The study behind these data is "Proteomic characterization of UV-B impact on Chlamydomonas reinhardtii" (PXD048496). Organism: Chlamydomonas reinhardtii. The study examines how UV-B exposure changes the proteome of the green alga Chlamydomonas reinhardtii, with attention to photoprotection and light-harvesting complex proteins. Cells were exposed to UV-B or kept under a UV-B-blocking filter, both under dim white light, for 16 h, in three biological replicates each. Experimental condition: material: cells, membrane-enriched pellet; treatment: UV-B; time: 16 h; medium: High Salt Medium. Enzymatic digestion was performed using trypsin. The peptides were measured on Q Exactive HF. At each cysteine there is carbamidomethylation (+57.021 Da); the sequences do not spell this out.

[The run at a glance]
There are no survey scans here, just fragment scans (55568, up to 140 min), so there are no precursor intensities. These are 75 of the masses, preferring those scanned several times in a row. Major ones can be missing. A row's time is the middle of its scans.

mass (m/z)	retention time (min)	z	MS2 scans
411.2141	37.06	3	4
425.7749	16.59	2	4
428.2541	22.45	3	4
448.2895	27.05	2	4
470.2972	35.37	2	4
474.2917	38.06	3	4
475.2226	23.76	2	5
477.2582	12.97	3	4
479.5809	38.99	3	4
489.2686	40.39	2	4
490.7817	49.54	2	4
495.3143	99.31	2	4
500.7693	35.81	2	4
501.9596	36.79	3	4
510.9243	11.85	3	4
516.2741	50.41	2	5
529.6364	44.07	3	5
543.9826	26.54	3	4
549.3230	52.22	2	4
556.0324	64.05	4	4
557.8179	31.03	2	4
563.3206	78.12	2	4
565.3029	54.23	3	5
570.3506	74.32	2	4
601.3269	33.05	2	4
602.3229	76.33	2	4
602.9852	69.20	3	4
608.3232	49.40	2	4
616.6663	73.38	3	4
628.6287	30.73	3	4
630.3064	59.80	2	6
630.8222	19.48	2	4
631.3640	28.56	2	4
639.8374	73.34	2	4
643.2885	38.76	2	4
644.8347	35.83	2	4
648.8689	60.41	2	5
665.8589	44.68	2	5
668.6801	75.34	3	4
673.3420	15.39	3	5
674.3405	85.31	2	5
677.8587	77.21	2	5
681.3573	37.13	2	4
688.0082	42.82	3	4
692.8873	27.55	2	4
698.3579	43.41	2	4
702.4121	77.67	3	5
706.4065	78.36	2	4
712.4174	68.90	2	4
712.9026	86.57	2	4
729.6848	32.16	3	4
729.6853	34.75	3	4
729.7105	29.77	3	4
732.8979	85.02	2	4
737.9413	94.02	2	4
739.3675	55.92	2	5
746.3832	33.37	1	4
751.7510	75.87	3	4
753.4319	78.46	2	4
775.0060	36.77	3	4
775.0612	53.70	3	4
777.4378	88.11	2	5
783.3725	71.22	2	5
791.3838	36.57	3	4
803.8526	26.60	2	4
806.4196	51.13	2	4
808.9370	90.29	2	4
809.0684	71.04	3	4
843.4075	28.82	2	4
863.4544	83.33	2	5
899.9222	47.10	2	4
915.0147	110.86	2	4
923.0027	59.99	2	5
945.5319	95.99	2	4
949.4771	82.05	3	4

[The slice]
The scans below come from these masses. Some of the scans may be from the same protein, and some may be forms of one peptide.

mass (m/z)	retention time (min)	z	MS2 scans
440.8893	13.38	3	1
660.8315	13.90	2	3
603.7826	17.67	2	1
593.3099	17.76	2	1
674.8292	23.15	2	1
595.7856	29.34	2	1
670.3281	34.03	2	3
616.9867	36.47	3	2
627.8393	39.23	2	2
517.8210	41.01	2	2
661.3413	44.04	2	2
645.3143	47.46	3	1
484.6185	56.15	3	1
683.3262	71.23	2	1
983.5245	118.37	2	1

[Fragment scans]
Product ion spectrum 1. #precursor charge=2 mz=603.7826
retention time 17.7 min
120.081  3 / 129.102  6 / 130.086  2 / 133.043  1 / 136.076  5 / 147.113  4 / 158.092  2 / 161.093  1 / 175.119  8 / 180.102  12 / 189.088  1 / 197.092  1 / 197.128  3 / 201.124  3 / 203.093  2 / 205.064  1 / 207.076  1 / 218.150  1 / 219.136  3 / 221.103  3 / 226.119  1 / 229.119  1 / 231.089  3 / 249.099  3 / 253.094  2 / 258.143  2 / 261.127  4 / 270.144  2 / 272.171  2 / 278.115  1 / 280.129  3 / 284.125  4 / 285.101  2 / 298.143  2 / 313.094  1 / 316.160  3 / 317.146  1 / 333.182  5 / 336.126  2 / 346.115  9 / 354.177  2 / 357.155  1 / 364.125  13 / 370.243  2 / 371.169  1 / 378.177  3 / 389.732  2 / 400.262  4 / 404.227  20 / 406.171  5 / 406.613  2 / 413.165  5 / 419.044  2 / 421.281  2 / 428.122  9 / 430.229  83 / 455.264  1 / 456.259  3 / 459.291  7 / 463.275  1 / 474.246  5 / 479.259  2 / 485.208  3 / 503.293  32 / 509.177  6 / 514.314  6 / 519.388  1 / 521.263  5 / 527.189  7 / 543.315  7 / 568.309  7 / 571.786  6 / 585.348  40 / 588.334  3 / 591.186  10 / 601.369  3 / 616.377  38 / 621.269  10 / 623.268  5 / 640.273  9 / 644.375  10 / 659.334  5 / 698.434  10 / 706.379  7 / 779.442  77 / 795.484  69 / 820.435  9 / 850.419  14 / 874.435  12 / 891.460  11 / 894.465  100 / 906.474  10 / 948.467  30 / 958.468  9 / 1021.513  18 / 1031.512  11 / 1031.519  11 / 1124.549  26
Peptide matches:
* (fo)-M(ox)HDYLVATGR [0.90]
Source protein: Aconitate hydratase, mitochondrial (CHLRE_01g042750v5, A0A2K3E7I5)
Ions assigned: 136.076 [immonium Y]; 158.092 [y1-NH3]; 175.119 [y1]; 249.099 [b2-CH4SO]; 285.101 [a2]; 313.094 [b2]; 316.160 [y3-NH3]; 364.125 [b3-CH4SO]; 404.227 [y4]; 428.122 [b3]; 503.293 [y5]; 527.189 [b4-CH4SO]; 571.786 [prec-CH4SO++]; 591.186 [b4]; 616.377 [y6]; 640.273 [b5-CH4SO]; 779.442 [y7]; 894.465 [y8]; 1031.519 [y9]

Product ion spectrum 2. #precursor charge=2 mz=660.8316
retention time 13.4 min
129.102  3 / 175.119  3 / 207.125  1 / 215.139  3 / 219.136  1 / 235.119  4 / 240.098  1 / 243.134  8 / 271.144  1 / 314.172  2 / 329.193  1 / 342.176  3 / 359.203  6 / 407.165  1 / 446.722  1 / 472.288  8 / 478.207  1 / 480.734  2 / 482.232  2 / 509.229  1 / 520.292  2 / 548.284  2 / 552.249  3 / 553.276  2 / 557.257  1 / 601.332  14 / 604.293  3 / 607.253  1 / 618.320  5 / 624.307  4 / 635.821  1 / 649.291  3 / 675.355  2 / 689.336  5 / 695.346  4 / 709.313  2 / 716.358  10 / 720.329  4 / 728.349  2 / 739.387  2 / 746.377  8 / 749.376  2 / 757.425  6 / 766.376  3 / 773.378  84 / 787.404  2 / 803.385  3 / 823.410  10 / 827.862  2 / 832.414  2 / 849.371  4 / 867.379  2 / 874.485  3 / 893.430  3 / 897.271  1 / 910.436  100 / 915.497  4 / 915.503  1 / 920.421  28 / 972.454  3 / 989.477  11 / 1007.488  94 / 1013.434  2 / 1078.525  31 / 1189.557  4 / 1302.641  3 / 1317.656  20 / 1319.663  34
Peptide matches:
* LEAPHGDELPSR [0.99]
Source protein: Aconitate hydratase, mitochondrial (CHLRE_01g042750v5, A0A2K3E7I5)
Ions assigned: 175.119 [y1]; 207.125 [PH-CO internal]; 215.139 [a2]; 235.119 [PH internal]; 243.134 [b2]; 314.172 [b3]; 342.176 [y3-NH3]; 359.203 [y3]; 407.165 [PHGD internal]; 446.722 [y8-H2O++]; 472.288 [y4]; 548.284 [b5]; 601.332 [y5]; 604.293 [y11++]; 649.291 [PHGDEL internal]; 716.358 [y6]; 720.329 [b7]; 773.378 [y7]; 849.371 [b8]; 910.436 [y8]; 989.477 [y9-H2O]; 1007.488 [y9]; 1078.525 [y10]; 1189.557 [y11-H2O]

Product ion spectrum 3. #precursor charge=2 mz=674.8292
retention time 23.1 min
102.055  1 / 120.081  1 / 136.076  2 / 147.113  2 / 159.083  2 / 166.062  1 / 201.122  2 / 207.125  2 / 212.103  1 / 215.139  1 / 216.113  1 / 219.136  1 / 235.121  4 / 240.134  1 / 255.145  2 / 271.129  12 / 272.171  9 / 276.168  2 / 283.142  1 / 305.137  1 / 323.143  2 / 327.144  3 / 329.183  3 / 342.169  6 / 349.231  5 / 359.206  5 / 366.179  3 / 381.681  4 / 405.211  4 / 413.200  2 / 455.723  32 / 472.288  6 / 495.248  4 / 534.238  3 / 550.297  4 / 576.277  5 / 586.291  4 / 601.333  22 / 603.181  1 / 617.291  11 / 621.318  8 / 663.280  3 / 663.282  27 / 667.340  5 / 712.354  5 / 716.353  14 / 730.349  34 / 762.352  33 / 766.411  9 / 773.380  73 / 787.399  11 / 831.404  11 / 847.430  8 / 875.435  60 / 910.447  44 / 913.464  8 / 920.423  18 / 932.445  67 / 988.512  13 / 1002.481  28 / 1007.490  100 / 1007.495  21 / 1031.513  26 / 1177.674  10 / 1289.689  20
Relative to scan 2, the neutral mass is about 28.00 Da heavier. The peaks in common include that scan's y3, y4, y5, y6, y7, y8 and y9. Shifted by that mass: scan 2's b2 to 271.129, b3 to 342.169, b5 to 576.277.
Peptide matches:
* (fo)-LEAPHGDELPSR [0.80]
* (fo)-LEAPHGDELSPR [0.05]
The peaks leave doubt about the order of one residue pair.
Source protein: Aconitate hydratase, mitochondrial (CHLRE_01g042750v5, A0A2K3E7I5), if the peptide is right
Ions assigned for the first candidate: 102.055 [immonium E]; 271.129 [b2]; 342.169 [b3]; 359.206 [y3]; 455.723 [y8++]; 472.288 [y4]; 495.248 [y9-H2O++]; 576.277 [b5]; 601.333 [y5]; 716.353 [y6]; 773.380 [y7]; 910.447 [y8]; 1007.490 [y9]

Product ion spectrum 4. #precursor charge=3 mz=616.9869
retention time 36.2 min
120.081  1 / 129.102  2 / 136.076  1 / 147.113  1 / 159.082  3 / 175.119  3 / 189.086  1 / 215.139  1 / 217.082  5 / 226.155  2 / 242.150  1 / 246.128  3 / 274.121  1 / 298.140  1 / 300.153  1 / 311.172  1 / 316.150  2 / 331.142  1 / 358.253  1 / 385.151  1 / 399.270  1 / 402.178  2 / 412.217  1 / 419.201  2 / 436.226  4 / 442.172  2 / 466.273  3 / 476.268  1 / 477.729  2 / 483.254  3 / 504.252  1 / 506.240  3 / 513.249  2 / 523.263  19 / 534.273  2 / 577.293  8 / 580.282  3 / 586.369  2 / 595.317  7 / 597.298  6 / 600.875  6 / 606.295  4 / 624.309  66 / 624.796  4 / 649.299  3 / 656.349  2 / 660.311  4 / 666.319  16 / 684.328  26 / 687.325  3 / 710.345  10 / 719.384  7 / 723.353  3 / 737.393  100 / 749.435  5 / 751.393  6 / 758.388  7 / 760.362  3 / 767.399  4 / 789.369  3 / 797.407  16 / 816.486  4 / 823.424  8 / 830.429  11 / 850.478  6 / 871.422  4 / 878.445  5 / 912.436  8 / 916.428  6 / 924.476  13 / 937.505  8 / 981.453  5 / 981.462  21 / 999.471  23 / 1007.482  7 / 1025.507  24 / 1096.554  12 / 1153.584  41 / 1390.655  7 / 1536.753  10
Peptide matches:
* TDVPKGEANSIITSFNR [0.99]
Source protein: Aconitate hydratase, mitochondrial (CHLRE_01g042750v5, A0A2K3E7I5)
Ions assigned: 120.081 [immonium F]; 175.119 [y1]; 189.086 [a2]; 215.139 [IT internal]; 217.082 [b2]; 226.155 [PK internal]; 298.140 [b3-H2O]; 316.150 [b3]; 412.217 [PKGE internal]; 419.201 [y3-NH3]; 436.226 [y3]; 483.254 [PKGEA internal]; 506.240 [y4-NH3]; 523.263 [y4]; 597.298 [PKGEAN internal]; 606.295 [y5-H2O]; 624.309 [y5]; 710.345 [b7-NH3]; 719.384 [y6-H2O]; 737.393 [y6]; 758.388 [y14-H2O++]; 767.399 [y14++]; 850.478 [y7]; 912.436 [b9]; 937.505 [y8]; 981.462 [b10-H2O]; 999.471 [b10]

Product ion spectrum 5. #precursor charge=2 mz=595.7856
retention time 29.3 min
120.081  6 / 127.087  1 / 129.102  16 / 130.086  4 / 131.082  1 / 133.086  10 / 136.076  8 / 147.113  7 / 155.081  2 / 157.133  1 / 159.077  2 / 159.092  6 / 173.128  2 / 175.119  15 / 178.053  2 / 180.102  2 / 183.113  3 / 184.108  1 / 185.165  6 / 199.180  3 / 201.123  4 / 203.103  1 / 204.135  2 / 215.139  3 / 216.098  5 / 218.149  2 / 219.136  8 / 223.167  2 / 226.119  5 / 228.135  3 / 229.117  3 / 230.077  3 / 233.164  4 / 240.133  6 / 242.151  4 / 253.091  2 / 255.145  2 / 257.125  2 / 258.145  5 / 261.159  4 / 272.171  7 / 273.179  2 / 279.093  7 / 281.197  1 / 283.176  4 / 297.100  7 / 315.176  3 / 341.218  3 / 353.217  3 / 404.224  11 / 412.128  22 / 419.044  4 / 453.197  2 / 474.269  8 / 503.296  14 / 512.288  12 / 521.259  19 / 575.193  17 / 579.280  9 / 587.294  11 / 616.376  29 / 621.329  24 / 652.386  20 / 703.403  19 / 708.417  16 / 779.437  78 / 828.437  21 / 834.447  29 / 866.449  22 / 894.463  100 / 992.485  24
Compared with scan 1, the neutral mass is about 15.99 Da lighter. Shared peaks include that scan's y1, y4, y5, y6, y7 and y8. Moved by the same mass: scan 1's b2 to 297.100, b3 to 412.128, b4 to 575.193.
Peptide matches:
* (fo)-MHDYLVATGR [0.90]
Source protein: Aconitate hydratase, mitochondrial (CHLRE_01g042750v5, A0A2K3E7I5)
Ions assigned: 131.082 [TG-CO internal]; 136.076 [immonium Y]; 159.077 [TG internal]; 175.119 [y1]; 253.091 [HD internal]; 279.093 [b2-H2O]; 297.100 [b2]; 315.176 [y3-H2O]; 404.224 [y4]; 412.128 [b3]; 503.296 [y5]; 575.193 [b4]; 616.376 [y6]; 779.437 [y7]; 894.463 [y8]

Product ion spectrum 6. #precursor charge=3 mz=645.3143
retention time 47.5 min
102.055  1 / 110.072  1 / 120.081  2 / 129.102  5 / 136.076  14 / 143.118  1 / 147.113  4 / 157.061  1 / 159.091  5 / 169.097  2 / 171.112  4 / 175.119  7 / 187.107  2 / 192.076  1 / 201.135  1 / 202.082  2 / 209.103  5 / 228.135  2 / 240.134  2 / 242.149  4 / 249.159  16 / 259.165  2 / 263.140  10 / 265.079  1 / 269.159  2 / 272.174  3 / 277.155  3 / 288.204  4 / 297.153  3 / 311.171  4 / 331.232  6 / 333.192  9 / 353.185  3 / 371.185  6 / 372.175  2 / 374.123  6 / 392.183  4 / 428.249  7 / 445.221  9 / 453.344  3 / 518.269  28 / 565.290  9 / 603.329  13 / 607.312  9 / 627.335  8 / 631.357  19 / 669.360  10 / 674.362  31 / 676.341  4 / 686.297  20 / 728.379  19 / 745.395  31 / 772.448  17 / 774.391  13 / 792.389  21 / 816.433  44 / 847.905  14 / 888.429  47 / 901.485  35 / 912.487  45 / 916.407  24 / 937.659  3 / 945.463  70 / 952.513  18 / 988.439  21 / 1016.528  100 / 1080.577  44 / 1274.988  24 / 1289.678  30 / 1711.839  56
Peptide matches:
* IGGTVLSNSCGPCIGQWK [0.99]
Source protein: Aconitate hydratase, mitochondrial (CHLRE_01g042750v5, A0A2K3E7I5)
Ions assigned: 129.102 [y1-H2O]; 143.118 [a2]; 147.113 [y1]; 159.091 [immonium W]; 171.112 [b2]; 228.135 [b3]; 311.171 [b4-H2O]; 333.192 [y2]; 428.249 [b5]; 518.269 [y4]; 631.357 [y5]; 888.429 [y7]; 945.463 [y8]

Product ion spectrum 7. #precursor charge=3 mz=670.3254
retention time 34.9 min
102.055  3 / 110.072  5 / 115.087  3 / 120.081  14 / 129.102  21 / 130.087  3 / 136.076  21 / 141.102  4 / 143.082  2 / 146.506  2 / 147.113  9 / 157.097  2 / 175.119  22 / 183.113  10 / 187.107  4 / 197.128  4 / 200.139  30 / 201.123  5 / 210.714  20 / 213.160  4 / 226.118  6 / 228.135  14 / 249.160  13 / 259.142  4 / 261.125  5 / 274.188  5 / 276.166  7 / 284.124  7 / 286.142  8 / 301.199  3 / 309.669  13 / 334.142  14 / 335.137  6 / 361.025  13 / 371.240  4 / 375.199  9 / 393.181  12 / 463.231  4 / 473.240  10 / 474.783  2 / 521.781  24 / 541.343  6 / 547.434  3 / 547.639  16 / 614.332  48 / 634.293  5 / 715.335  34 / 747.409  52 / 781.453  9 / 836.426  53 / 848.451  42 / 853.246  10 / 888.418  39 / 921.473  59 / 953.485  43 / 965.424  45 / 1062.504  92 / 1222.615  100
Peptide matches: none found

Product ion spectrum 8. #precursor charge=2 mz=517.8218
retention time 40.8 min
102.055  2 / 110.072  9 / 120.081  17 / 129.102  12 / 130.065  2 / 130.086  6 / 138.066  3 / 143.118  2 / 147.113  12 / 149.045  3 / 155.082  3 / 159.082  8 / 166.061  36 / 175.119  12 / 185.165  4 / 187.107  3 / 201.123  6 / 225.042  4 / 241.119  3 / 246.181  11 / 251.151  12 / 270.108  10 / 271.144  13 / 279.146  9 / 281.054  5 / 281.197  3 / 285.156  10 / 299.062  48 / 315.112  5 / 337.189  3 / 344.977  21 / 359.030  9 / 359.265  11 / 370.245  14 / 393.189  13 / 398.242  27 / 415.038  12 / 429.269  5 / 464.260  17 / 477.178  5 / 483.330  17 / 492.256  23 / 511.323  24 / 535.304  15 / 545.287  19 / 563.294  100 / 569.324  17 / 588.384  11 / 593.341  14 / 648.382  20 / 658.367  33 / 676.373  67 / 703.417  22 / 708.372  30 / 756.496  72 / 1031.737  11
Peptide matches:
* (fo)-HLGGVAIIVK [0.90]
Source protein: Aconitate hydratase, mitochondrial (CHLRE_01g042750v5, A0A2K3E7I5)
Ions assigned: 110.072 [immonium H]; 129.102 [y1-H2O]; 130.086 [y1-NH3]; 138.066 [a1]; 147.113 [y1]; 166.061 [b1]; 246.181 [y2]; 251.151 [a2]; 279.146 [b2]; 285.156 [GGVA internal]; 359.265 [y3]; 393.189 [b4]; 464.260 [a5]; 492.256 [b5]; 545.287 [b6-H2O]; 563.294 [b6]; 648.382 [a7]; 658.367 [b7-H2O]; 676.373 [b7]; 756.496 [y8]

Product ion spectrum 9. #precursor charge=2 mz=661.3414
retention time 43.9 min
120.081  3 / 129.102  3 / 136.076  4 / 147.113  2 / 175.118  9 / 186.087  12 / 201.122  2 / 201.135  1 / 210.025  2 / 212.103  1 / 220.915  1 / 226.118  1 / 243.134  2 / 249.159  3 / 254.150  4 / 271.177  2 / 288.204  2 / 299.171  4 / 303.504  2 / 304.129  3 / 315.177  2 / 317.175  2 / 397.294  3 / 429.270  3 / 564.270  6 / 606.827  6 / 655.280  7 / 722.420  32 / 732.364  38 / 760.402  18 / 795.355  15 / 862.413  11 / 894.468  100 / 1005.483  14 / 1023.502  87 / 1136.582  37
Peptide matches:
* ANLEGDYSALIR [0.99]
Source protein: Uncharacterized protein (CHLRE_12g522450v5, A8J5T5)
Ions assigned: 136.076 [immonium Y]; 175.118 [y1]; 186.087 [b2]; 243.134 [LE internal]; 271.177 [a3]; 288.204 [y2]; 299.171 [b3]; 722.420 [y6]; 894.468 [y8]; 1023.502 [y9]; 1136.582 [y10]

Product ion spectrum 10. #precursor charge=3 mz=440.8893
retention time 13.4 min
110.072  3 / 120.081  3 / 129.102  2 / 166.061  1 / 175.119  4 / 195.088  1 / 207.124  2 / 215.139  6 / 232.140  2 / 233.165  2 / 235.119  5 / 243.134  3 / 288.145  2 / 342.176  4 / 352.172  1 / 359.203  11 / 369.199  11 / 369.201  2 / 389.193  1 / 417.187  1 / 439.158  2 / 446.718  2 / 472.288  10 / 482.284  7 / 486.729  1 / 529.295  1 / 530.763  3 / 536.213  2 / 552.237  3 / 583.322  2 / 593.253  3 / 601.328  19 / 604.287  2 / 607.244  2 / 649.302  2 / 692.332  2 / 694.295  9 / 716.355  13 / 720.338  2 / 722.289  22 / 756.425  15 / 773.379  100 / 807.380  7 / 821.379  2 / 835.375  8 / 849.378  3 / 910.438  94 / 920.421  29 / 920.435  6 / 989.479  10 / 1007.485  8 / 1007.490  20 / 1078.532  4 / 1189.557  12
Same neutral mass as scan 2, in a different charge state and at about the same time. Shared peaks include scan 2's y4, y5, y6, y7, y8, y9, y10 and y11++.
Peptide matches:
* LEAPHGDELPSR [0.99]
Source protein: Aconitate hydratase, mitochondrial (CHLRE_01g042750v5, A0A2K3E7I5)
Ions assigned: 110.072 [immonium H]; 175.119 [y1]; 195.088 [HG internal]; 207.124 [PH-CO internal]; 215.139 [a2]; 235.119 [PH internal]; 243.134 [b2]; 342.176 [y3-NH3]; 359.203 [y3]; 439.158 [HGDE internal]; 446.718 [y8-H2O++]; 472.288 [y4]; 530.763 [y10-H2O++]; 536.213 [PHGDE internal]; 583.322 [y5-H2O]; 601.328 [y5]; 604.287 [y11++]; 692.332 [a7]; 716.355 [y6]; 720.338 [b7]; 773.379 [y7]; 821.379 [a8]; 849.378 [b8]; 910.438 [y8]; 989.479 [y9-H2O]; 1007.490 [y9]; 1078.532 [y10]; 1189.557 [y11-H2O]
Another precursor seems to contribute: FRECELIHGR (3+), giving 232.140 [y2]; 369.199 [y3]; 482.284 [y4]; 593.253 [b4]; 722.289 [b5]; 835.375 [b6]

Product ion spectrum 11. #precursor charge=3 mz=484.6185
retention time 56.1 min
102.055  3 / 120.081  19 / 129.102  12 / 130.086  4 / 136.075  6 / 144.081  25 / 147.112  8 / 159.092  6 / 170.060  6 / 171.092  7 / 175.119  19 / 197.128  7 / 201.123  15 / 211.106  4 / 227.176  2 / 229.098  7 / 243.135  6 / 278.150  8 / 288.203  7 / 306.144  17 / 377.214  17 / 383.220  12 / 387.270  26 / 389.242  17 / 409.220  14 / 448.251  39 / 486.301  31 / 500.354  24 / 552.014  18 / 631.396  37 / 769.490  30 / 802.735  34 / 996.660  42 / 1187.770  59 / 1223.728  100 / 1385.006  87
Peptide matches:
* EVPREPLMLVIR [0.99]
Source protein: Pescadillo homolog (CHLREDRAFT_206018, A8JBB2)
Ions assigned: 102.055 [a1]; 175.119 [y1]; 201.123 [a2]; 211.106 [b2-H2O]; 288.203 [y2]; 387.270 [y3]; 500.354 [y4]; 631.396 [y5]; 1223.728 [y10]

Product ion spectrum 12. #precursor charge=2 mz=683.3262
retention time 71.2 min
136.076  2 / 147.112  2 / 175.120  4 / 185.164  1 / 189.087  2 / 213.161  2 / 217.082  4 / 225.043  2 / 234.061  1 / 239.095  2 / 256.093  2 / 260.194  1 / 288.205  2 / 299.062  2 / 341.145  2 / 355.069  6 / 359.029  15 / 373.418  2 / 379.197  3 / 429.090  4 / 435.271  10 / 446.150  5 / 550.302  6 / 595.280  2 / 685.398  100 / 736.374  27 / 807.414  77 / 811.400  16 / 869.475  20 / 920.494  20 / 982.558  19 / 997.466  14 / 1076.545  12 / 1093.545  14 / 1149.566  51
Peptide matches:
* TDGGDIAWDFIR [0.99]
Source protein: 4-alpha-glucanotransferase (STA11, Q9FDV9)
Ions assigned: 175.120 [y1]; 189.087 [a2]; 217.082 [b2]; 256.093 [b3-H2O]; 288.205 [y2]; 435.271 [y3]; 446.150 [b5]; 550.302 [y4]; 736.374 [y5]; 807.414 [y6]; 920.494 [y7]; 1149.566 [y10]

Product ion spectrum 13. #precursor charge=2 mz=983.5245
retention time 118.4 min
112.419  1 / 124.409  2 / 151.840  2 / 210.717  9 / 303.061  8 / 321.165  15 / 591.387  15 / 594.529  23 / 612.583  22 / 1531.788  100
Peptide matches: no peptide assigned

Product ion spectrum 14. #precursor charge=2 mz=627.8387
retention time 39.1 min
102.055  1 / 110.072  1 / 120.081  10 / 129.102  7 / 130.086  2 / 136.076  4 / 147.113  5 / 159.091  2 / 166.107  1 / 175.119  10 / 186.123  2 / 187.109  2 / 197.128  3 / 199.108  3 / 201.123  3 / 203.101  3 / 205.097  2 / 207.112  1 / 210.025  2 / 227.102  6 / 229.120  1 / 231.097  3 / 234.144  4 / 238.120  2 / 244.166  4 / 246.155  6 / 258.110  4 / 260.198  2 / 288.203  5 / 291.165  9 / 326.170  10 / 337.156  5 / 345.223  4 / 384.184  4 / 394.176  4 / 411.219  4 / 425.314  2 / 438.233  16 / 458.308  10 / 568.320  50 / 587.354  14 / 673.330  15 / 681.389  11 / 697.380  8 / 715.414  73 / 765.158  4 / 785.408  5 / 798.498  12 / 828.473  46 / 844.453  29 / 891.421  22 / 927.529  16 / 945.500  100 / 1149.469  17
Peptide matches:
* (pyro)-QVVTEQELVAR [0.99]
Source protein: Uncharacterized protein (CHLRE_12g522450v5, A8J5T5)
Ions assigned: 102.055 [immonium E]; 175.119 [y1]; 201.123 [VT internal]; 203.101 [TE-CO internal]; 231.097 [TE internal]; 246.155 [y2]; 258.110 [EQ internal]; 345.223 [y3]; 411.219 [b4]; 458.308 [y4]; 587.354 [y5]; 715.414 [y6]; 844.453 [y7]; 945.500 [y8]

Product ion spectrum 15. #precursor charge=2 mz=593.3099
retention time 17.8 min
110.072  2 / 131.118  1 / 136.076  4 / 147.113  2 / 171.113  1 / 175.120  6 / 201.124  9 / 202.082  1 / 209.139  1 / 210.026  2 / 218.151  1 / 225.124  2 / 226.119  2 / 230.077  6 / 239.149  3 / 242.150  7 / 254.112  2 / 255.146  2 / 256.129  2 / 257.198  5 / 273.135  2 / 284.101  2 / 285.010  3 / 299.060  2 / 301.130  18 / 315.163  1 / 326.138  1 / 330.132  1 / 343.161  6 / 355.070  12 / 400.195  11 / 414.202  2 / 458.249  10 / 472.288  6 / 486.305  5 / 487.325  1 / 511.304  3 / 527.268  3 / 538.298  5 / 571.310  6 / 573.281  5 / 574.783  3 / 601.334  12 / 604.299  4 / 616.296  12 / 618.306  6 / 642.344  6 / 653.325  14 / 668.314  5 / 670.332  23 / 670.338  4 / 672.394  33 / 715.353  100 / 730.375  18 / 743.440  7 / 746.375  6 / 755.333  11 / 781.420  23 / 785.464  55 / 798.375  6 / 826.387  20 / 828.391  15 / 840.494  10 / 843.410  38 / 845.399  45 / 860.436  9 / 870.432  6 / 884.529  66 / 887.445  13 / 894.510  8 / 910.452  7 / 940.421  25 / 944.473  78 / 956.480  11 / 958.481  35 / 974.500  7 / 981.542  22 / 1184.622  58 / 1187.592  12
Peptide matches:
* LQVDEEPSIR [0.99]
Source protein: Protein kinase domain-containing protein (CHLRE_13g575300v5, A0A2K3D029)
Ions assigned: 175.120 [y1]; 225.124 [b2-NH3]; 242.150 [b2]; 414.202 [y7-H2O++]; 472.288 [y4]; 601.334 [y5]; 730.375 [y6]; 845.399 [y7]; 944.473 [y8]
Another precursor seems to contribute: NDIQPWQER (2+), giving 230.077 [b2]; 343.161 [b3]; 618.306 [y4]; 715.353 [y5]; 843.410 [y6]

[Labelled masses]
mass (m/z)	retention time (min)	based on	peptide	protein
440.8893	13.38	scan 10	LEAPHGDELPSR	Aconitate hydratase, mitochondrial (A0A2K3E7I5)
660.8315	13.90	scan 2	LEAPHGDELPSR	Aconitate hydratase, mitochondrial (A0A2K3E7I5)
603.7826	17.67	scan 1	(fo)-M(ox)HDYLVATGR	Aconitate hydratase, mitochondrial (A0A2K3E7I5)
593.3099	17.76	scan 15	LQVDEEPSIR	Protein kinase domain-containing protein (A0A2K3D029)
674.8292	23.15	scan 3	(fo)-LEAPHGDELPSR (uncertain)	Aconitate hydratase, mitochondrial (A0A2K3E7I5), if the peptide is right
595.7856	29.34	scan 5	(fo)-MHDYLVATGR	Aconitate hydratase, mitochondrial (A0A2K3E7I5)
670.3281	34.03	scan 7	unknown	-
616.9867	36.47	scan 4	TDVPKGEANSIITSFNR	Aconitate hydratase, mitochondrial (A0A2K3E7I5)
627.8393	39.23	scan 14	(pyro)-QVVTEQELVAR	Uncharacterized protein (A8J5T5)
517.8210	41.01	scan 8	(fo)-HLGGVAIIVK	Aconitate hydratase, mitochondrial (A0A2K3E7I5)
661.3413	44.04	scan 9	ANLEGDYSALIR	Uncharacterized protein (A8J5T5)
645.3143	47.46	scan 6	IGGTVLSNSCGPCIGQWK	Aconitate hydratase, mitochondrial (A0A2K3E7I5)
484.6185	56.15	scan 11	EVPREPLMLVIR	CHLREDRAFT_206018
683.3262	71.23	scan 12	TDGGDIAWDFIR	STA11
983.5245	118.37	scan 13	unknown	-

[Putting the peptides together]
- Scans 1, 2, 4, 5, 6, 8 and 10: 5 peptides of Aconitate hydratase, mitochondrial (CHLRE_01g042750v5, A0A2K3E7I5). These scans cover residues 344-353, 480-497, 499-515, 565-576 and 724-733 of its 828 residues. Scan 3 may belong here too.
- Scans 9 and 14: 2 peptides of Uncharacterized protein (CHLRE_12g522450v5, A8J5T5). These scans cover residues 423-433 and 694-705 of its 1313 residues.